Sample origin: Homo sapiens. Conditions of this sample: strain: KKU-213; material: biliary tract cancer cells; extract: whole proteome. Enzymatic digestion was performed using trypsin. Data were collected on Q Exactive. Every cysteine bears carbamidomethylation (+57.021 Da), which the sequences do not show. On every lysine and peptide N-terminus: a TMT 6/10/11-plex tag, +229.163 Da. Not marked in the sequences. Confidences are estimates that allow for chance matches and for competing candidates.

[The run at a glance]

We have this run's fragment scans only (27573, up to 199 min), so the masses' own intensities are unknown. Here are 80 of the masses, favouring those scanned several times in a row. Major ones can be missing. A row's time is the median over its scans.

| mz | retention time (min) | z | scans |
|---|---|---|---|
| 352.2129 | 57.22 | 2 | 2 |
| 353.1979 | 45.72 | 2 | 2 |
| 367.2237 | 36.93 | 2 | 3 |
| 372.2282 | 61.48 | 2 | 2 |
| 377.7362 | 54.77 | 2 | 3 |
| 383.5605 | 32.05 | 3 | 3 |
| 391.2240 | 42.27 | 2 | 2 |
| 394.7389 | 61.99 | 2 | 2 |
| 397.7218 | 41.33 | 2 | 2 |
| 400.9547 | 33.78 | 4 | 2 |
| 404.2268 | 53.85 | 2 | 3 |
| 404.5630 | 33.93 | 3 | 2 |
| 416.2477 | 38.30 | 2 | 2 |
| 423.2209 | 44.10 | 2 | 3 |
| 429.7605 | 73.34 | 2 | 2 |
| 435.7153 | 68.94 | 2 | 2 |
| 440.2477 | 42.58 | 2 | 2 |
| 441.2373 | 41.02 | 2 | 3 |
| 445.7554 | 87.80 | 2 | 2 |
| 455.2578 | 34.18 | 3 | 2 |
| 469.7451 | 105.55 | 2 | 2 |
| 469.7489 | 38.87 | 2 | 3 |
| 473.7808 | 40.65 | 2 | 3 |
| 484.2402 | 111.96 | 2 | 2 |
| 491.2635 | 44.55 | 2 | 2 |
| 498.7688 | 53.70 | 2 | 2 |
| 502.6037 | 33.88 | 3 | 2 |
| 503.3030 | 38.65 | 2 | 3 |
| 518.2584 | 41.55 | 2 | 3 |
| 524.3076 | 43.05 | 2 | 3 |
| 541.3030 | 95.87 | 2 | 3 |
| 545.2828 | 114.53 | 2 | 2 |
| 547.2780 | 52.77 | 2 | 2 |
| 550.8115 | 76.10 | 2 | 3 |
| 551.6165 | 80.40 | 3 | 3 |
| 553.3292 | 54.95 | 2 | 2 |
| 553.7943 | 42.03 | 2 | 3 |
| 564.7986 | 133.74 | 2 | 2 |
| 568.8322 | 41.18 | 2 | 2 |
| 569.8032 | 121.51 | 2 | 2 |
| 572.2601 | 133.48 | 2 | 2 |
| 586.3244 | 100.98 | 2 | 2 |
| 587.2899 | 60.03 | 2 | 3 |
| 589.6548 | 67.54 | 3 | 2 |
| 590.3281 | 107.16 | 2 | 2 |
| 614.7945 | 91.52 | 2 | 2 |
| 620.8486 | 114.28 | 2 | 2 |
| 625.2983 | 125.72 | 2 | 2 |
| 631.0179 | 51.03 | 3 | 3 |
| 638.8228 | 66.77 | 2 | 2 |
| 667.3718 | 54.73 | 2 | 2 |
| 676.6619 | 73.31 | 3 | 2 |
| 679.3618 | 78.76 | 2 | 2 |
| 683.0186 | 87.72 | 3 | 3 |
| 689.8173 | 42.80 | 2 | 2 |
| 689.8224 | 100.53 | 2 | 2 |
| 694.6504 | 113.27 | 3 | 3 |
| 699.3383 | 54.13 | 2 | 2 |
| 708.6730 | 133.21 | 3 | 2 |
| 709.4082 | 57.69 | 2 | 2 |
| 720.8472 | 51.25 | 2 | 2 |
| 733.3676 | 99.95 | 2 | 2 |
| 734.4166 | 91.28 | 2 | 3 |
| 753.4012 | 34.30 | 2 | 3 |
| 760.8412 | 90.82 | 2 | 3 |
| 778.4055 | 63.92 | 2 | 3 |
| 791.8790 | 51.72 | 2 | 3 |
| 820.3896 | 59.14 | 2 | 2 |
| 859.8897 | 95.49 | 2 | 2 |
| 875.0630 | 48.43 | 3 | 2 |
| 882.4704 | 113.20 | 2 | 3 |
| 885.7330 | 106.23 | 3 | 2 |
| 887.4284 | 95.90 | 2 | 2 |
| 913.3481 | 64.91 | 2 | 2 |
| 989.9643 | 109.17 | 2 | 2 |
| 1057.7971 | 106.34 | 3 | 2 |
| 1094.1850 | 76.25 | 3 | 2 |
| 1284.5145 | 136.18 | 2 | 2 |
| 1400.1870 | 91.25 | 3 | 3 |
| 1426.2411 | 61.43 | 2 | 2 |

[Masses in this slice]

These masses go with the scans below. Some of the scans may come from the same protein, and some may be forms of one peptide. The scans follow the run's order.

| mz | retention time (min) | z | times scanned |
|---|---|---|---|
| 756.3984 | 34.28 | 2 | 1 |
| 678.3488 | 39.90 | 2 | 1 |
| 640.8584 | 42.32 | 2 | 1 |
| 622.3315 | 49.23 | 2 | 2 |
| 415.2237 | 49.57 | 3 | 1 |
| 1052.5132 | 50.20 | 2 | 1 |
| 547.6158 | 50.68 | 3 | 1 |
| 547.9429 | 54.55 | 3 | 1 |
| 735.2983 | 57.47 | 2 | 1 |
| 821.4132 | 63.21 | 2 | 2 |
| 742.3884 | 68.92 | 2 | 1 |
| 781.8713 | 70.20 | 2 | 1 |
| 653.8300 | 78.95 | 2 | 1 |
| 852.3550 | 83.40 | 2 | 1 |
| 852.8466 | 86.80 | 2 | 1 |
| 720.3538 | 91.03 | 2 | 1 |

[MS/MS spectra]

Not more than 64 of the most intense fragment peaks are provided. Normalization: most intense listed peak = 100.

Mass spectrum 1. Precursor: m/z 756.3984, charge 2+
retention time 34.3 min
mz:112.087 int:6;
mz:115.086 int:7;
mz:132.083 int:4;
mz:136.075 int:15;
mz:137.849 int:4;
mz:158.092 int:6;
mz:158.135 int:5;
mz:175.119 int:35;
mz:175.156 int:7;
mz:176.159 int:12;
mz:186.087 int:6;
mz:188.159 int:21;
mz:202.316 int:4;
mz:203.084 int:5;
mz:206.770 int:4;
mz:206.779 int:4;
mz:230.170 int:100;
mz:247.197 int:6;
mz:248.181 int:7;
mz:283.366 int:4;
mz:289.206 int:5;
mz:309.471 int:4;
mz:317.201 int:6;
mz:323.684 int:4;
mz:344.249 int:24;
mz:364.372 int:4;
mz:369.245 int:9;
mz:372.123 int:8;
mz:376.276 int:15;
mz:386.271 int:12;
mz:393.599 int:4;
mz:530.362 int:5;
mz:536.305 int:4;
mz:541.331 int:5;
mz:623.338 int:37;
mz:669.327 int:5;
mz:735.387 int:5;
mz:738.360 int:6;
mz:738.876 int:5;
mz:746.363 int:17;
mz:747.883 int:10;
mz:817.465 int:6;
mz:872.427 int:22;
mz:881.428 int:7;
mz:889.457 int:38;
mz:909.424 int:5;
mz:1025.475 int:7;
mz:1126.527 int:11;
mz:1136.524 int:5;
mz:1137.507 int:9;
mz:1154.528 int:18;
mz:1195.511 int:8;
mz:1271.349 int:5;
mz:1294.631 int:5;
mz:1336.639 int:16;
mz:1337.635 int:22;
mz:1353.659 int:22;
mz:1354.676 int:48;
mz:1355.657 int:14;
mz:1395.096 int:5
Candidate peptides:
- RTASEDSCK (secure, 99%)
Fragment annotation: 112.087 = immonium R-NH3; 230.170 = cleaved tag; 376.276 = y1; 386.271 = b1; 530.362 = a3; 536.305 = y2; 541.331 = b3-NH3; 623.338 = y3; 738.360 = y4; 747.883 = p-NH3^2+; 872.427 = b6-NH3; 889.457 = b6; 1025.475 = y7; 1126.527 = y8; 1136.524 = b8

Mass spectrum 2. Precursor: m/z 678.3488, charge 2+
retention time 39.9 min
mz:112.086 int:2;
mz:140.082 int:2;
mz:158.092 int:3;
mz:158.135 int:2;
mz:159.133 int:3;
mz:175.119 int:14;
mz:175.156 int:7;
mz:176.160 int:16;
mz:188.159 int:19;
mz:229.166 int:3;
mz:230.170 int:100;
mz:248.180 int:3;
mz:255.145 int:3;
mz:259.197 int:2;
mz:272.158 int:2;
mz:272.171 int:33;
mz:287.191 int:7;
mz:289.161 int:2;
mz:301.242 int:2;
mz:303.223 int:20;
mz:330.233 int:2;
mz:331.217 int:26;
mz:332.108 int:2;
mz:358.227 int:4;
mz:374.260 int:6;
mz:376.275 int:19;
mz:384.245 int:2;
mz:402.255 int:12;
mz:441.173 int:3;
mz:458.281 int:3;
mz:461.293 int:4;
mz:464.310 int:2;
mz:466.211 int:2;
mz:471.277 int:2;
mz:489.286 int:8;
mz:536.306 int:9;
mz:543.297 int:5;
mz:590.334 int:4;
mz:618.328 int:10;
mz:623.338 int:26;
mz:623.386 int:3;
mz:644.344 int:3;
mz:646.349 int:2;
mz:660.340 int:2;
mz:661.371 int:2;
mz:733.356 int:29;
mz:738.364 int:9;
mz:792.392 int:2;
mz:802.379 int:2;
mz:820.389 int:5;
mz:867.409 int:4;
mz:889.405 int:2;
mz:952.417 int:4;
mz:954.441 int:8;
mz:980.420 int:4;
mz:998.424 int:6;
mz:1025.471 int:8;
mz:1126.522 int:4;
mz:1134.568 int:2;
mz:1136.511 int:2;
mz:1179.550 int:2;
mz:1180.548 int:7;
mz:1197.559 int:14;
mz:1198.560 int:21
Relative to scan 1, the neutral mass is about 156.10 Da lighter. The peaks in common include scan 1's y1, y2, y3, y4 and y7. Shifted by that mass: that scan's b6 to 733.356 (b5 here), b8 to 980.420 (b7 here).
Candidate peptides:
- TASEDSCK (secure, 99%)
Fragment annotation: 230.170 = cleaved tag; 303.223 = a1; 331.217 = b1; 332.108 = internal-SED; 374.260 = a2; 376.275 = y1; 384.245 = b2-H2O; 402.255 = b2; 461.293 = a3; 471.277 = b3-H2O; 489.286 = b3; 536.306 = y2; 590.334 = a4; 618.328 = b4; 623.338 = y3; 733.356 = b5; 738.364 = y4; 792.392 = a6; 802.379 = b6-H2O; 820.389 = b6; 867.409 = y5; 952.417 = a7; 954.441 = y6; 980.420 = b7; 1025.471 = y7

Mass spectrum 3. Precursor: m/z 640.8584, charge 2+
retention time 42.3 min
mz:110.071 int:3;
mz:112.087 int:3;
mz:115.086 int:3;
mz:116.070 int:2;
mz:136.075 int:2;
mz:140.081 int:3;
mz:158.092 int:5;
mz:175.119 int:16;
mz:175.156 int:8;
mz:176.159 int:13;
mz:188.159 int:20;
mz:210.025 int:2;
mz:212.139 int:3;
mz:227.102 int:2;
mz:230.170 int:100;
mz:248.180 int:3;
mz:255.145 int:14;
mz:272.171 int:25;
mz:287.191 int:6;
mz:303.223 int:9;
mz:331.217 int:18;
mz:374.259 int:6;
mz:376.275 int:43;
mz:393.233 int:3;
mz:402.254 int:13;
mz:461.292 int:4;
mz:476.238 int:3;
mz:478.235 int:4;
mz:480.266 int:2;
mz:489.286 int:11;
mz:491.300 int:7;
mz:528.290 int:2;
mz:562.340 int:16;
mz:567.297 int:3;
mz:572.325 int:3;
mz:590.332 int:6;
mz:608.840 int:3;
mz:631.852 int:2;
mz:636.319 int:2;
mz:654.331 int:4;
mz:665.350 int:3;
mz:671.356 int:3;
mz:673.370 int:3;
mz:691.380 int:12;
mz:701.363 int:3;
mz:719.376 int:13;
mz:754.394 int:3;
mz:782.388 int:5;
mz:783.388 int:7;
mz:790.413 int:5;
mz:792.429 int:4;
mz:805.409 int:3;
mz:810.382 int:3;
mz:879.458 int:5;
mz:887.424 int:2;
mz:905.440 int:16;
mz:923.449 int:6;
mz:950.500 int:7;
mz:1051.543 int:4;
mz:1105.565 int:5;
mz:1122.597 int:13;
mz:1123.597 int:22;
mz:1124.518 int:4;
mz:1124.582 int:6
Candidate peptides:
- TASTEADK (secure, 99%)
Fragment annotation: 230.170 = cleaved tag; 303.223 = a1; 331.217 = b1; 374.259 = a2; 376.275 = y1; 402.254 = b2; 461.292 = a3; 489.286 = b3; 491.300 = y2; 562.340 = y3; 572.325 = b4-H2O; 590.332 = b4; 631.852 = p-H2O^2+; 673.370 = y4-H2O; 691.380 = y4; 701.363 = b5-H2O; 719.376 = b5; 790.413 = b6; 792.429 = y5; 879.458 = y6; 887.424 = b7-H2O; 905.440 = b7; 950.500 = y7

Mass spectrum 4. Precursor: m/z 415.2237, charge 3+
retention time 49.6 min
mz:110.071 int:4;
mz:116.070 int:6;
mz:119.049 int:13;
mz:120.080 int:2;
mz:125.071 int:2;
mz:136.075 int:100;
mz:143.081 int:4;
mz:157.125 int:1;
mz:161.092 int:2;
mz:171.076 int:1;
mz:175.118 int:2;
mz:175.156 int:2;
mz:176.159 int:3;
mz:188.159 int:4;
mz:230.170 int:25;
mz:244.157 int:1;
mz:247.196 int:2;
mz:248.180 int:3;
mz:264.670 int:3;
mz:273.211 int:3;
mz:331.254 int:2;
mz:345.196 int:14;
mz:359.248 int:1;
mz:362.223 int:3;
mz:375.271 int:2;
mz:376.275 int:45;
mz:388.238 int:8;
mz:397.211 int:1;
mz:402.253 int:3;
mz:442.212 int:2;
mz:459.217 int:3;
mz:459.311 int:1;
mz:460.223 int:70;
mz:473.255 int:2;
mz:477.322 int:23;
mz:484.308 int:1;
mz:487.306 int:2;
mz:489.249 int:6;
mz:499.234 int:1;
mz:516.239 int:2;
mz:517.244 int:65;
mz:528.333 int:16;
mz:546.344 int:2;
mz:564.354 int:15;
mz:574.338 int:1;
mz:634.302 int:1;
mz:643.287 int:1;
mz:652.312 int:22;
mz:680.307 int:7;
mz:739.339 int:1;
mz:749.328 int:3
Candidate peptides:
- DDGYSTK (secure, 99%)
Fragment annotation: 136.075 = immonium Y; 230.170 = cleaved tag; 345.196 = b1; 359.248 = y1-NH3; 376.275 = y1; 442.212 = b2-H2O; 459.311 = y2-H2O; 460.223 = b2; 477.322 = y2; 489.249 = a3; 499.234 = b3-H2O; 517.244 = b3; 546.344 = y3-H2O; 564.354 = y3; 652.312 = a4; 680.307 = b4; 749.328 = b5-H2O

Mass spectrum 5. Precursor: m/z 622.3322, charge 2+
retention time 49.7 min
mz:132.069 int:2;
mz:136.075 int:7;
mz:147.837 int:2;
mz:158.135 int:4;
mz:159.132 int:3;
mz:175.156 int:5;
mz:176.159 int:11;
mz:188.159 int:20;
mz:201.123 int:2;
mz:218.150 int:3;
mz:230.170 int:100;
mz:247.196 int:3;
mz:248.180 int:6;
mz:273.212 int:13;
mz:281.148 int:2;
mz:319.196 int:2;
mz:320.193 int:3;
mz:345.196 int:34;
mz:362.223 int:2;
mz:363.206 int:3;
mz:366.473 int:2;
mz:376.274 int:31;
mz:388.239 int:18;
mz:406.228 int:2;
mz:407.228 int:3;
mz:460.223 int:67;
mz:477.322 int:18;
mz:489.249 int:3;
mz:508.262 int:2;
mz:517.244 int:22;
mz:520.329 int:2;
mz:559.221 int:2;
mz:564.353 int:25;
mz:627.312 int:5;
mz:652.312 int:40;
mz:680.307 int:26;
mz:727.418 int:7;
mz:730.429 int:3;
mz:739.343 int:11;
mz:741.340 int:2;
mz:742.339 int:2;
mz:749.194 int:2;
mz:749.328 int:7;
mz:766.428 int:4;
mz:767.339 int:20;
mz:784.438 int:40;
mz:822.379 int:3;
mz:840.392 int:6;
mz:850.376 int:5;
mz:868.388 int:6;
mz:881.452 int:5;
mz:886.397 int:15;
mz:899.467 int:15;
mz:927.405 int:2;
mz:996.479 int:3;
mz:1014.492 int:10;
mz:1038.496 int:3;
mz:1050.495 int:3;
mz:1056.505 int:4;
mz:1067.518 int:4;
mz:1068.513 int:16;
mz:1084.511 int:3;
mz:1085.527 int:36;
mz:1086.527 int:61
The same neutral mass as scan 4, at another charge and at about the same time. Shared peaks include scan 4's b1, b2, b3, b4, y1, y2 and y3.
Candidate peptides:
- DDGYSTK (secure, 99%)
Fragment annotation: 136.075 = immonium Y; 230.170 = cleaved tag; 345.196 = b1; 376.274 = y1; 460.223 = b2; 477.322 = y2; 489.249 = a3; 517.244 = b3; 564.353 = y3; 652.312 = a4; 680.307 = b4; 727.418 = y4; 739.343 = a5; 749.328 = b5-H2O; 766.428 = y5-H2O; 767.339 = b5; 784.438 = y5; 840.392 = a6; 850.376 = b6-H2O; 868.388 = b6; 881.452 = y6-H2O; 899.467 = y6

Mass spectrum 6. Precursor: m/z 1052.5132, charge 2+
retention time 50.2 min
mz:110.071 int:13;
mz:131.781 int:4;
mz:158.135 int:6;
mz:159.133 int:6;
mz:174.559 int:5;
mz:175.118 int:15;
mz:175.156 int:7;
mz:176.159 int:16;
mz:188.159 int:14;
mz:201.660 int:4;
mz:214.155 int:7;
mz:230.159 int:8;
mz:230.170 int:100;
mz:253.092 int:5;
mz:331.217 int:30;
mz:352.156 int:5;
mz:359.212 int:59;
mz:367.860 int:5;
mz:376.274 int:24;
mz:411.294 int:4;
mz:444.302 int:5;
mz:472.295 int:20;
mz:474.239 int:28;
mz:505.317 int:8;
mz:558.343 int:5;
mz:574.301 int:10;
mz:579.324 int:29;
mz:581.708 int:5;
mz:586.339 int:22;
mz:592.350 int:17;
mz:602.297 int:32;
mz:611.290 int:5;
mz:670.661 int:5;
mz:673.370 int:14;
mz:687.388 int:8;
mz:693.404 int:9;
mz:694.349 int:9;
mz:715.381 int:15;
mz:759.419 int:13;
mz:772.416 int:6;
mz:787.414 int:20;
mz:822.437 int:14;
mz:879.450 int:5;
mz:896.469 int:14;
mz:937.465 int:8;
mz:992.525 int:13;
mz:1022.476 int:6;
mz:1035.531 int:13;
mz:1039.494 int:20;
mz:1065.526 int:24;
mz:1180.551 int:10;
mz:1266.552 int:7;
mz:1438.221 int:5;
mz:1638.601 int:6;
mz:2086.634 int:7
Candidate peptides:
- ELNSNHDGADETSEK (secure, 99%)
Fragment annotation: 110.071 = immonium H; 230.170 = cleaved tag; 253.092 = internal-HD; 331.217 = a1; 359.212 = b1; 376.274 = y1; 444.302 = a2; 472.295 = b2; 505.317 = y2; 558.343 = a3; 586.339 = b3; 592.350 = y3; 673.370 = b4; 693.404 = y4; 759.419 = a5; 787.414 = b5; 822.437 = y5; 937.465 = y6; 1022.476 = b7-NH3; 1039.494 = b7; 1065.526 = y8; 1180.551 = y9

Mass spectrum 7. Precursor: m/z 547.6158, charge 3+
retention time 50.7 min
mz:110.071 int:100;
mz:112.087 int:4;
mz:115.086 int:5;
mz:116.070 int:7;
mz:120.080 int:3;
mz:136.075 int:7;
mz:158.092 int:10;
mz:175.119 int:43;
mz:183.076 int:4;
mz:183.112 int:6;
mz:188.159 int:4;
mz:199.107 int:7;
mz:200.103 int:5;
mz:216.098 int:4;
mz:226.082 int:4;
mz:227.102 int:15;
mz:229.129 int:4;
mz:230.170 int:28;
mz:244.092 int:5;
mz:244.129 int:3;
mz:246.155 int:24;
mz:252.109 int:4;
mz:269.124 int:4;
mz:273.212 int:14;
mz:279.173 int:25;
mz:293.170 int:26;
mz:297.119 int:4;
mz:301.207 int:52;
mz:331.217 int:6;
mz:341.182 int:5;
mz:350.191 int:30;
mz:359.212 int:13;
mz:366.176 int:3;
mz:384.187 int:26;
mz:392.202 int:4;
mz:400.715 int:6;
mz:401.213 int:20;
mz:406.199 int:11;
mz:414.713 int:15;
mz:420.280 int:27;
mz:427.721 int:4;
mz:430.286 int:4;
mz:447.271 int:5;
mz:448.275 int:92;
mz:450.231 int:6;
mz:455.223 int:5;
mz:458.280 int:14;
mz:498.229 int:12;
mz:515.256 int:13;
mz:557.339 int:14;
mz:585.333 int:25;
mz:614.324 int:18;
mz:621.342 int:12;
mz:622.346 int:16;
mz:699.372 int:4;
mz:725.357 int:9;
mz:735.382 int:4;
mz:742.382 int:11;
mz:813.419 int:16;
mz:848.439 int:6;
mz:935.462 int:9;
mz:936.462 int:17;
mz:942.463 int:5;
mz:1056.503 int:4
Candidate peptides:
- AFHNEAQVNPER (secure, 99%)
Fragment annotation: 110.071 = immonium H; 112.087 = immonium R-NH3; 120.080 = immonium F; 158.092 = y1-NH3; 175.119 = y1; 199.107 = internal-PE-CO; 200.103 = internal-AQ; 216.098 = internal-NE-CO; 226.082 = internal-NE-H2O; 227.102 = internal-PE; 230.170 = cleaved tag; 244.092 = internal-NE; 252.109 = internal-HN; 273.212 = a1; 293.170 = b3^2+; 301.207 = b1; 341.182 = b4-H2O^2+; 350.191 = b4^2+; 384.187 = y3-NH3; 401.213 = y3; 406.199 = b5-NH3^2+; 414.713 = b5^2+; 420.280 = a2; 448.275 = b2; 450.231 = b6^2+; 498.229 = y4-NH3; 515.256 = y4; 557.339 = a3; 585.333 = b3; 614.324 = y5; 699.372 = b4; 725.357 = y6-NH3; 742.382 = y6; 813.419 = y7; 942.463 = y8; 1056.503 = y9

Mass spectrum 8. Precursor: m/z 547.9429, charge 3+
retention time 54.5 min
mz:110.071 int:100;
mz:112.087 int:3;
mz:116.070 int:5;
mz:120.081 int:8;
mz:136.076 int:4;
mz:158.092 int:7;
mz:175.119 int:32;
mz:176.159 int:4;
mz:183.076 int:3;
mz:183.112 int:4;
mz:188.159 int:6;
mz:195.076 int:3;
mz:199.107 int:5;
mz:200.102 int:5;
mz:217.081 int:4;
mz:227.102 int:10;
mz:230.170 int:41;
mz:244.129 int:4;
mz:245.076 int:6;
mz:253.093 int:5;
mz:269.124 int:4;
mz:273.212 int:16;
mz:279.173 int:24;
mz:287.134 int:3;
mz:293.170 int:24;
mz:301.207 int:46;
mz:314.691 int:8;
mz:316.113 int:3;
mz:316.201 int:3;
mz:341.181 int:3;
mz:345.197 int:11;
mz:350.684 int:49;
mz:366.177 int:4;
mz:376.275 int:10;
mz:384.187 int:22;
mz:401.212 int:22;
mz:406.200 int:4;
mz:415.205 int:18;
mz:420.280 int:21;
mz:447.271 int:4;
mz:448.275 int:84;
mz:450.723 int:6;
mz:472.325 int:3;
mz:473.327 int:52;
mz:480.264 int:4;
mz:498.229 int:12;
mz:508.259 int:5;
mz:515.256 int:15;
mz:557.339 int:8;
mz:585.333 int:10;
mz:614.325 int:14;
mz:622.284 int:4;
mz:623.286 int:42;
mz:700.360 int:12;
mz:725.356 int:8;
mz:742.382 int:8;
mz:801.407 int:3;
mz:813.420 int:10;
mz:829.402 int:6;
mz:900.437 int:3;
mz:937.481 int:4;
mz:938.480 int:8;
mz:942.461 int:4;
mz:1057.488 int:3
Compared with scan 7, this peptide measures about 0.98 Da heavier. Recurring here: that scan's b3^2+, y1, y3, y4, y5, y6, y7 and y8. Shifted by that mass, divided by the ion's charge: that scan's b4 to 700.360, b4^2+ to 350.684, b5^2+ to 415.205, b6^2+ to 450.723, y9 to 1057.488.
Candidate peptides:
- AFHN[+0.9840]EAQVNPER (secure, 99%)
Fragment annotation: 110.071 = immonium H; 112.087 = immonium R-NH3; 120.081 = immonium F; 158.092 = y1-NH3; 175.119 = y1; 199.107 = internal-PE-CO; 200.102 = internal-AQ; 217.081 = internal-N[+0.9840]E-CO; 227.102 = internal-PE; 230.170 = cleaved tag; 245.076 = internal-N[+0.9840]E; 253.093 = internal-HN[+0.9840]; 273.212 = a1; 287.134 = y2-NH3; 293.170 = b3^2+; 301.207 = b1; 316.113 = internal-N[+0.9840]EA; 350.684 = b4^2+; 384.187 = y3-NH3; 401.212 = y3; 406.200 = b5-H2O^2+; 415.205 = b5^2+; 420.280 = a2; 448.275 = b2; 450.723 = b6^2+; 498.229 = y4-NH3; 515.256 = y4; 557.339 = a3; 585.333 = b3; 614.325 = y5; 700.360 = b4; 725.356 = y6-NH3; 742.382 = y6; 801.407 = a5; 813.420 = y7; 829.402 = b5; 900.437 = b6; 942.461 = y8; 1057.488 = y9

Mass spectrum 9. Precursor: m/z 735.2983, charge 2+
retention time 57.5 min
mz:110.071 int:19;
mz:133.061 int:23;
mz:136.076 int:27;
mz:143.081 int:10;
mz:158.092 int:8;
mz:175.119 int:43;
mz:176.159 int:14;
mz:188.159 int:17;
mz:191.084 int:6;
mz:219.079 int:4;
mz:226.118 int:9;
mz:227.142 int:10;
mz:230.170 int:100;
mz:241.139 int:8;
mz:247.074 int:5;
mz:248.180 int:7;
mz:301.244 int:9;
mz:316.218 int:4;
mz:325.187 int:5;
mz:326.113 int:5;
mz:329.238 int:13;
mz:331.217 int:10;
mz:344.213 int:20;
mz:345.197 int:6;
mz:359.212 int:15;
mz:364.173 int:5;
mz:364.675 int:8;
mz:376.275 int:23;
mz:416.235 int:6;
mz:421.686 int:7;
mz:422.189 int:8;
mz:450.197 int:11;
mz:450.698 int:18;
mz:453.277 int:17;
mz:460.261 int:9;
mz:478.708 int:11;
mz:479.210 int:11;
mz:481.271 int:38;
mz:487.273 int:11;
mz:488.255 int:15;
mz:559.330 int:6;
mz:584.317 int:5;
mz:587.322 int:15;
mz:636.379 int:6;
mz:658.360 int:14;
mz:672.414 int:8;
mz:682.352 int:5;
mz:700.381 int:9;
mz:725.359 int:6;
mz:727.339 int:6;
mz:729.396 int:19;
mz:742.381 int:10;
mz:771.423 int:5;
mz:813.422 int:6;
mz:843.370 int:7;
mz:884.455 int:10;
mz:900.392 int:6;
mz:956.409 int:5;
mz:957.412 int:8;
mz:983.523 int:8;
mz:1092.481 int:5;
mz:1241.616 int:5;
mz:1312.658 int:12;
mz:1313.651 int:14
Candidate peptides:
- GGHMDDGGYSMN (probable, 90%)
Fragment annotation: 110.071 = immonium H; 133.061 = y1; 136.076 = immonium Y; 230.170 = cleaved tag; 247.074 = y2-NH3; 316.218 = a2; 344.213 = b2; 421.686 = b6^2+; 450.197 = b7^2+; 453.277 = a3; 478.708 = b8^2+; 479.210 = b8^2+ isotope; 481.271 = b3; 727.339 = b5; 956.409 = b8

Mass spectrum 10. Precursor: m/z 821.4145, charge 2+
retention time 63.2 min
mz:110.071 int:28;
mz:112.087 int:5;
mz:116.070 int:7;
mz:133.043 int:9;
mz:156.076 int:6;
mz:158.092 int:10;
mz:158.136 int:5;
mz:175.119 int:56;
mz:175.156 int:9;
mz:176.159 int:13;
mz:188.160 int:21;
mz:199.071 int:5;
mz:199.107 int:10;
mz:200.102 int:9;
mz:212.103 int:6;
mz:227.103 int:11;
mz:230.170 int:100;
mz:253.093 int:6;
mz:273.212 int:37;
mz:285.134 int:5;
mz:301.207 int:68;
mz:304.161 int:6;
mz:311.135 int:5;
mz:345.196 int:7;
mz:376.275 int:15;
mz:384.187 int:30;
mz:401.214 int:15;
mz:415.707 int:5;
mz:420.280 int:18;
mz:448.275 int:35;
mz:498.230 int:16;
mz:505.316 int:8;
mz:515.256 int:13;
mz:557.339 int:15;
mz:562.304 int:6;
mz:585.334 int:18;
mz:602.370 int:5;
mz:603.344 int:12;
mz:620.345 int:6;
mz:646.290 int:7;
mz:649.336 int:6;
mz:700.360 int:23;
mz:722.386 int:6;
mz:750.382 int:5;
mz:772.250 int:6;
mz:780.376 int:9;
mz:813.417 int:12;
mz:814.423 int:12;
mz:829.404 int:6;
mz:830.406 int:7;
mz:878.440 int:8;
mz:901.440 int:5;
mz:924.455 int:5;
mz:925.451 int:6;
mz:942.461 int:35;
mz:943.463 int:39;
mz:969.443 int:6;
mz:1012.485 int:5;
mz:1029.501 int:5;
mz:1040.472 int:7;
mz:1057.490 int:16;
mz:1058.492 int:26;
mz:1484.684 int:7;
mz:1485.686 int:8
Same neutral mass as scan 8, at another charge, but 9 min later. The peaks in common include scan 8's b4, b5, y1, y3, y4, y7, y8 and y9.
Candidate peptides:
- AFHN[+0.9840]EAQVNPER (secure, 99%)
Fragment annotation: 110.071 = immonium H; 112.087 = immonium R-NH3; 158.092 = y1-NH3; 175.119 = y1; 199.107 = internal-PE-CO; 200.102 = internal-AQ; 212.103 = internal-NP; 227.103 = internal-PE; 230.170 = cleaved tag; 253.093 = internal-HN[+0.9840]; 273.212 = a1; 285.134 = internal-FH; 301.207 = b1; 304.161 = y2; 384.187 = y3-NH3; 401.214 = y3; 420.280 = a2; 448.275 = b2; 498.230 = y4-NH3; 515.256 = y4; 557.339 = a3; 585.334 = b3; 700.360 = b4; 813.417 = y7; 814.423 = y7 isotope; 829.404 = b5; 830.406 = b5 isotope; 924.455 = y8-H2O; 925.451 = y8-H2O isotope; 942.461 = y8; 943.463 = y8 isotope; 1040.472 = y9-NH3; 1057.490 = y9

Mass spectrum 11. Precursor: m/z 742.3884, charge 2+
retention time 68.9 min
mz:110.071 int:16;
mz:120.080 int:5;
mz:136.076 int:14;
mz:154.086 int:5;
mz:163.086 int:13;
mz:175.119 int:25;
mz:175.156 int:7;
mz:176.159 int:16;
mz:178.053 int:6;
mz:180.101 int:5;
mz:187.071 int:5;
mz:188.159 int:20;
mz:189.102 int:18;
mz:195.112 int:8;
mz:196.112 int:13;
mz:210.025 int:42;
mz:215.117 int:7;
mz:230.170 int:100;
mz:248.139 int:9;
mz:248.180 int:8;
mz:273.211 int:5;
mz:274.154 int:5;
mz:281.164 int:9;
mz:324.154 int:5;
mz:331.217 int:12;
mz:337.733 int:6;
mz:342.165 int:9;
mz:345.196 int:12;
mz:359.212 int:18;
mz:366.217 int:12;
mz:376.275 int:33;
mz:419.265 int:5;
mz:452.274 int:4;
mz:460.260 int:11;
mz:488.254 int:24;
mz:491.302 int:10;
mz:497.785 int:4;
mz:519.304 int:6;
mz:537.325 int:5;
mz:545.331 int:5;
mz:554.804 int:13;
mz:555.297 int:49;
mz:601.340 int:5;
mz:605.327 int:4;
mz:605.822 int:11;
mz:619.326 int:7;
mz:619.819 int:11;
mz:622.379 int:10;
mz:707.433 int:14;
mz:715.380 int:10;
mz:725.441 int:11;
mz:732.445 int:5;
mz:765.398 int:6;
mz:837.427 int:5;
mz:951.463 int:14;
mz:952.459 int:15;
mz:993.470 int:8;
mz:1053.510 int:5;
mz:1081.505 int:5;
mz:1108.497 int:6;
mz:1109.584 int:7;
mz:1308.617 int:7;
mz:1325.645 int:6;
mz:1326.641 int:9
Candidate peptides:
- EEINYDDK (secure, 99%)
Fragment annotation: 136.076 = immonium Y; 230.170 = cleaved tag; 331.217 = a1; 359.212 = b1; 376.275 = y1; 460.260 = a2; 488.254 = b2; 491.302 = y2; 601.340 = b3; 715.380 = b4; 993.470 = b6; 1108.497 = b7

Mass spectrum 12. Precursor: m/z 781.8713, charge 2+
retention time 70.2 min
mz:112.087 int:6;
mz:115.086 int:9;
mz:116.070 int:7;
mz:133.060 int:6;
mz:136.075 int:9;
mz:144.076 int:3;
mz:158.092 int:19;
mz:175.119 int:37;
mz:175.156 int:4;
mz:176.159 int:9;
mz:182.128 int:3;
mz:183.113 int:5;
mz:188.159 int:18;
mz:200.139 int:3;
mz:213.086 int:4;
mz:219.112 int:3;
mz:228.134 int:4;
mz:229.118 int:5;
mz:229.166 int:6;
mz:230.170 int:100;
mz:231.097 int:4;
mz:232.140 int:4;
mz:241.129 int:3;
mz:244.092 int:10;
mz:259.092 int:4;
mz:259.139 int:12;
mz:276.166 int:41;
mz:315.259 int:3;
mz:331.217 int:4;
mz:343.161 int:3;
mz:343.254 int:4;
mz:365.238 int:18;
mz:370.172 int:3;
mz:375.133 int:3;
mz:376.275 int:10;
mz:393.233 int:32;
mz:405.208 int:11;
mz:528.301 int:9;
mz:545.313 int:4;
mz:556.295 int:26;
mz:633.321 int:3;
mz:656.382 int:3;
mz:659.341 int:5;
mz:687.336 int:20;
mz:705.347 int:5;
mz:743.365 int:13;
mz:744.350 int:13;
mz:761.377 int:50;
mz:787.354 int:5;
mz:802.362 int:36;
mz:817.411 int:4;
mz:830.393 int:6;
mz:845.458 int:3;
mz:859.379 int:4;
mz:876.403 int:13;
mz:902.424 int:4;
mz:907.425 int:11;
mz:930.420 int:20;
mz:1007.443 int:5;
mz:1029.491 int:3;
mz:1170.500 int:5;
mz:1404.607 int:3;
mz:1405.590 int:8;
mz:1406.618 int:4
Candidate peptides:
- YYMN[+0.9840]QVEETR (secure, 99%)
Fragment annotation: 112.087 = immonium R-NH3; 136.075 = immonium Y; 158.092 = y1-NH3; 175.119 = y1; 200.139 = internal-QV-CO; 213.086 = internal-ET-H2O; 228.134 = internal-QV; 229.118 = internal-VE; 230.170 = cleaved tag; 231.097 = internal-ET; 244.092 = internal-N[+0.9840]Q; 259.092 = internal-EE; 259.139 = y2-NH3; 276.166 = y2; 343.161 = internal-N[+0.9840]QV; 365.238 = a1; 375.133 = internal-MN[+0.9840]Q; 393.233 = b1; 405.208 = y3; 528.301 = a2; 556.295 = b2; 633.321 = y5; 659.341 = a3; 687.336 = b3; 743.365 = y6-H2O; 744.350 = y6-NH3; 761.377 = y6; 802.362 = b4; 859.379 = y7-NH3; 876.403 = y7; 902.424 = a5; 930.420 = b5; 1007.443 = y8; 1029.491 = b6; 1170.500 = y9

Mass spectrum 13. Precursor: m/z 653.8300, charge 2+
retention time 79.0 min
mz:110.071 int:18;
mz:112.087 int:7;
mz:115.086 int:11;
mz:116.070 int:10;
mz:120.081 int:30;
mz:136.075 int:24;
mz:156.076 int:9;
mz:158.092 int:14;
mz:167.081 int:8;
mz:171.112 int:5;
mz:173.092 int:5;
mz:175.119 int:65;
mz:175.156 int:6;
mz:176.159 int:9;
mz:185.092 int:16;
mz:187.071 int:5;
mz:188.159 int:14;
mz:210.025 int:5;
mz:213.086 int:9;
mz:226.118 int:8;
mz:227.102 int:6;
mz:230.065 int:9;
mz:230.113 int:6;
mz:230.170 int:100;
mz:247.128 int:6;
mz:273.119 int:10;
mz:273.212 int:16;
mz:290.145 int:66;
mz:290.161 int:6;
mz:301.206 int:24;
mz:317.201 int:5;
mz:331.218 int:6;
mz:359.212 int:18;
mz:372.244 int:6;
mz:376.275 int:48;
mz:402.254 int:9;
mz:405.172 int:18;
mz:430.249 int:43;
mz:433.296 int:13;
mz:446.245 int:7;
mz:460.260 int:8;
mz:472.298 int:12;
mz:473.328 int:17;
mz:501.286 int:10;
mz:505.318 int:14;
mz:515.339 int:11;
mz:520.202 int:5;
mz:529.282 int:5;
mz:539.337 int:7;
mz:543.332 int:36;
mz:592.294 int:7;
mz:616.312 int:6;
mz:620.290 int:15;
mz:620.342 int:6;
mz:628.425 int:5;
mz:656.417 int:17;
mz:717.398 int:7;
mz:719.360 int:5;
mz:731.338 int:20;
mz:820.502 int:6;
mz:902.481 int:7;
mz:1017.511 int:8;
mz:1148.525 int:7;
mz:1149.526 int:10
Candidate peptides:
- AELIMDDDR (secure, 99%)
Fragment annotation: 112.087 = immonium R-NH3; 158.092 = y1-NH3; 175.119 = y1; 230.170 = cleaved tag; 273.119 = y2-NH3; 273.212 = a1; 290.145 = y2; 301.206 = b1; 402.254 = a2; 405.172 = y3; 430.249 = b2; 515.339 = a3; 520.202 = y4; 543.332 = b3; 628.425 = a4; 656.417 = b4; 902.481 = b6; 1017.511 = b7

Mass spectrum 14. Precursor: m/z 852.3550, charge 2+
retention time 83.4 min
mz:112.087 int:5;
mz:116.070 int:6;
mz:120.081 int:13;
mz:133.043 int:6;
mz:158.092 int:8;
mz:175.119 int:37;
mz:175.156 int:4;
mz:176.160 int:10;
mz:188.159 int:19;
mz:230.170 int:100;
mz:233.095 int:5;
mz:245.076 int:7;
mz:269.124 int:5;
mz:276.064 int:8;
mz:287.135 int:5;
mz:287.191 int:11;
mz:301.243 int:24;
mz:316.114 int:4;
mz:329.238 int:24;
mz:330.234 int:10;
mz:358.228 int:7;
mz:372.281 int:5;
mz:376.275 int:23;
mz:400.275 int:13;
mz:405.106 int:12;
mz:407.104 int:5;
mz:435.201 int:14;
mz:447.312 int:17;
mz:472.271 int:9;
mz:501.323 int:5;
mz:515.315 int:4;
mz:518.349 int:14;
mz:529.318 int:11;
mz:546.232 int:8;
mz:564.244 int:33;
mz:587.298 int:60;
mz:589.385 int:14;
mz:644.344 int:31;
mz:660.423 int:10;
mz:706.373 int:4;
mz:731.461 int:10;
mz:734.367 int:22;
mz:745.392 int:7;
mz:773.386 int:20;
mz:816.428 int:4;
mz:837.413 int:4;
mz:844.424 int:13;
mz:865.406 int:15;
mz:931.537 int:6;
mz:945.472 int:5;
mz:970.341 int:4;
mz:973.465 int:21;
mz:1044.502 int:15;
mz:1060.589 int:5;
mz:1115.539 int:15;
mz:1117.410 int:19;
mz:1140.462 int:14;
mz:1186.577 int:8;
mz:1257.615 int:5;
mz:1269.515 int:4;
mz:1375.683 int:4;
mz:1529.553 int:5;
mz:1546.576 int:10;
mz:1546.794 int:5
Candidate peptides:
- GANDFMCDEMER (secure, 99%)
Fragment annotation: 112.087 = immonium R-NH3; 120.081 = immonium F; 133.043 = immonium C(cam); 158.092 = y1-NH3; 175.119 = y1; 230.170 = cleaved tag; 287.135 = y2-NH3; 287.191 = b1; 330.234 = a2; 358.228 = b2; 405.106 = internal-CDE; 407.104 = internal-MCD; 435.201 = y3; 472.271 = b3; 546.232 = y4-H2O; 564.244 = y4; 587.298 = b4; 706.373 = a5; 734.367 = b5; 837.413 = a6; 865.406 = b6; 970.341 = y7; 1117.410 = y8; 1140.462 = b8; 1269.515 = b9

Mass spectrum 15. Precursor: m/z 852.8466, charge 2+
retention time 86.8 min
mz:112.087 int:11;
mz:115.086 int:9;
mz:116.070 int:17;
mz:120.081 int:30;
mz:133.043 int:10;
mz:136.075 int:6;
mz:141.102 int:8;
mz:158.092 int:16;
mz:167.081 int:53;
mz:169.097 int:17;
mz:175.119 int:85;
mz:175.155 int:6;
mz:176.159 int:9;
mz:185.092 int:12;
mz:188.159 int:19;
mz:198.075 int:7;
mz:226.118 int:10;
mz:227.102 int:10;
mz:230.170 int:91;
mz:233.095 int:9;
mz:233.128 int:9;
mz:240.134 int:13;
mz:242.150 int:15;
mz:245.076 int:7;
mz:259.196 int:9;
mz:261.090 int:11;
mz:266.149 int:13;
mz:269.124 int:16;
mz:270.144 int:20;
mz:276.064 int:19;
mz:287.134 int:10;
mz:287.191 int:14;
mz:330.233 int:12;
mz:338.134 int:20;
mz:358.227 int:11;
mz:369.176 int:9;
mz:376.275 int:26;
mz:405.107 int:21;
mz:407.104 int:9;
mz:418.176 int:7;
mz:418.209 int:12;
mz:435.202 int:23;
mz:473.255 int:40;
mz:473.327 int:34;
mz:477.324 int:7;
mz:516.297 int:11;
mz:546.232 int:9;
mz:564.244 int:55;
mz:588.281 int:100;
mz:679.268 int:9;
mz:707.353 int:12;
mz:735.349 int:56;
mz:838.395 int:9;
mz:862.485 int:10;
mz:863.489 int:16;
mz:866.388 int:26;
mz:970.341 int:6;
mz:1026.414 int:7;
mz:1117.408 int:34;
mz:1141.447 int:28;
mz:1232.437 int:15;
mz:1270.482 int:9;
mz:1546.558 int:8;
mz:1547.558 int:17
Compared with scan 14, the neutral mass is about 0.98 Da heavier. The peaks in common include that scan's b1, b2, y1, y3, y4, y7 and y8. Shifted by that mass: scan 14's b3 to 473.255, b4 to 588.281, b5 to 735.349, b6 to 866.388, b8 to 1141.447.
Candidate peptides:
- GAN[+0.9840]DFMCDEMER (secure, 99%)
Fragment annotation: 112.087 = immonium R-NH3; 120.081 = immonium F; 133.043 = immonium C(cam); 158.092 = y1-NH3; 175.119 = y1; 230.170 = cleaved tag; 233.095 = internal-EM-CO; 245.076 = internal-DE; 259.196 = a1; 261.090 = internal-EM; 276.064 = internal-CD; 287.134 = y2-NH3; 287.191 = b1; 330.233 = a2; 358.227 = b2; 405.107 = internal-CDE; 407.104 = internal-MCD; 418.176 = y3-NH3; 435.202 = y3; 473.255 = b3; 546.232 = y4-H2O; 564.244 = y4; 588.281 = b4; 679.268 = y5; 707.353 = a5; 735.349 = b5; 838.395 = a6; 866.388 = b6; 970.341 = y7; 1026.414 = b7; 1117.408 = y8; 1141.447 = b8; 1232.437 = y9; 1270.482 = b9

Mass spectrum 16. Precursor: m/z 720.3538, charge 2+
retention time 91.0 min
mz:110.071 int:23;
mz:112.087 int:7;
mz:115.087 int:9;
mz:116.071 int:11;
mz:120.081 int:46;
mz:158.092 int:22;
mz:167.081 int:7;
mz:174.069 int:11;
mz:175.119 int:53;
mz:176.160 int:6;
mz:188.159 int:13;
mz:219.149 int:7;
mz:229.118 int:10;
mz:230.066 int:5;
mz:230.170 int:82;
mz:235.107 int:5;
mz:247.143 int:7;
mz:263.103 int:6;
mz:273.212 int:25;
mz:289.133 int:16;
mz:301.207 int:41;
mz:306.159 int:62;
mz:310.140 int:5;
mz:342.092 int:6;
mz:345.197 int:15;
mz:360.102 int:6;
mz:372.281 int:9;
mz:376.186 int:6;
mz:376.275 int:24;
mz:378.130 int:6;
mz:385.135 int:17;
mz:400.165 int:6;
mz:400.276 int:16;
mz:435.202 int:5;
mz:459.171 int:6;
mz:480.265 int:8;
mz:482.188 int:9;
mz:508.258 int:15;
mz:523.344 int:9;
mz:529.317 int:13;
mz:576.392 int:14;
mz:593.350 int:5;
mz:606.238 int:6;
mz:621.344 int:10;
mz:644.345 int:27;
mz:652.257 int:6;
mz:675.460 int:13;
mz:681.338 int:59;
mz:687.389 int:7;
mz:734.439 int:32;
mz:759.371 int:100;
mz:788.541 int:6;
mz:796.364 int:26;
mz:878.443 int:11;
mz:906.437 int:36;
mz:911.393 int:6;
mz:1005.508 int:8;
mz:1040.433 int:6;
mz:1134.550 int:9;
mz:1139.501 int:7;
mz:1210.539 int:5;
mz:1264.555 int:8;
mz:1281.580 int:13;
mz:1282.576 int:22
Candidate peptides:
- AVEDDFVEMR (secure, 99%)
Fragment annotation: 112.087 = immonium R-NH3; 120.081 = immonium F; 158.092 = y1-NH3; 175.119 = y1; 219.149 = internal-FV-CO; 229.118 = internal-VE; 230.170 = cleaved tag; 235.107 = internal-DF-CO; 247.143 = internal-FV; 263.103 = internal-DF; 273.212 = a1; 289.133 = y2-NH3; 301.207 = b1; 306.159 = y2; 342.092 = internal-EDD-H2O; 360.102 = internal-EDD; 372.281 = a2; 376.186 = internal-FVE; 378.130 = internal-DDF; 400.276 = b2; 435.202 = y3; 459.171 = internal-VEDD; 529.317 = b3; 644.345 = b4; 681.338 = y5; 759.371 = b5; 796.364 = y6; 878.443 = a6; 906.437 = b6; 911.393 = y7; 1005.508 = b7; 1040.433 = y8; 1134.550 = b8; 1139.501 = y9

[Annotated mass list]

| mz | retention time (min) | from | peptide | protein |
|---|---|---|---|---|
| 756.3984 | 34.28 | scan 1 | RTASEDSCK | DSP |
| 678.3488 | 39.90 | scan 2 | TASEDSCK | DSP |
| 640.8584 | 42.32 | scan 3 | TASTEADK | THOP1 |
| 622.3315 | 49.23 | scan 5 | DDGYSTK | RBMX (or a close relative) |
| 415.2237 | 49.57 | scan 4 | DDGYSTK | RBMX (or a close relative) |
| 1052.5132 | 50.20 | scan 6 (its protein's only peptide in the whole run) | ELNSNHDGADETSEK | SET (rests on one peptide) |
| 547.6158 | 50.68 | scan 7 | AFHNEAQVNPER | TCP1 |
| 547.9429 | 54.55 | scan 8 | AFHN[+0.9840]EAQVNPER | TCP1 |
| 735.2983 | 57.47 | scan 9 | GGHMDDGGYSMN | RBMX (or a close relative) |
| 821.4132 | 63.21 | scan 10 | AFHN[+0.9840]EAQVNPER | TCP1 |
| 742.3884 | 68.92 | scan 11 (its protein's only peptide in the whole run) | EEINYDDK | JMJD1C (rests on one peptide) |
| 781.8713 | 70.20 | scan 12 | YYMN[+0.9840]QVEETR | THOP1 |
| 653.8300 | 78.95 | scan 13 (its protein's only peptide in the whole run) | AELIMDDDR | MAP9 (rests on one peptide) |
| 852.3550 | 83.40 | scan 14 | GANDFMCDEMER | TCP1 |
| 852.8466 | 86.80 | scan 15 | GAN[+0.9840]DFMCDEMER | TCP1 |
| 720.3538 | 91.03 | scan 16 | AVEDDFVEMR | MCMBP |

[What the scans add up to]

- Scans 1 and 2: 2 peptides of Desmoplakin (DSP, P15924). These scans cover residues 1582-1590 of its 2871 residues.
- Scans 3 and 12: 2 peptides of Thimet oligopeptidase (THOP1, P52888). These scans cover residues 96-103 and 339-348 of its 689 residues.
- Scans 4, 5 and 9: 2 peptides of RNA-binding motif protein, X chromosome (RBMX, P38159). These scans cover residues 126-137 and 211-217 of its 391 residues. Each could also come from a close relative.
- Scans 7, 8, 10, 14 and 15: 2 peptides of T-complex protein 1 subunit alpha (TCP1, P17987). These scans cover residues 379-390 and 469-480 of its 556 residues.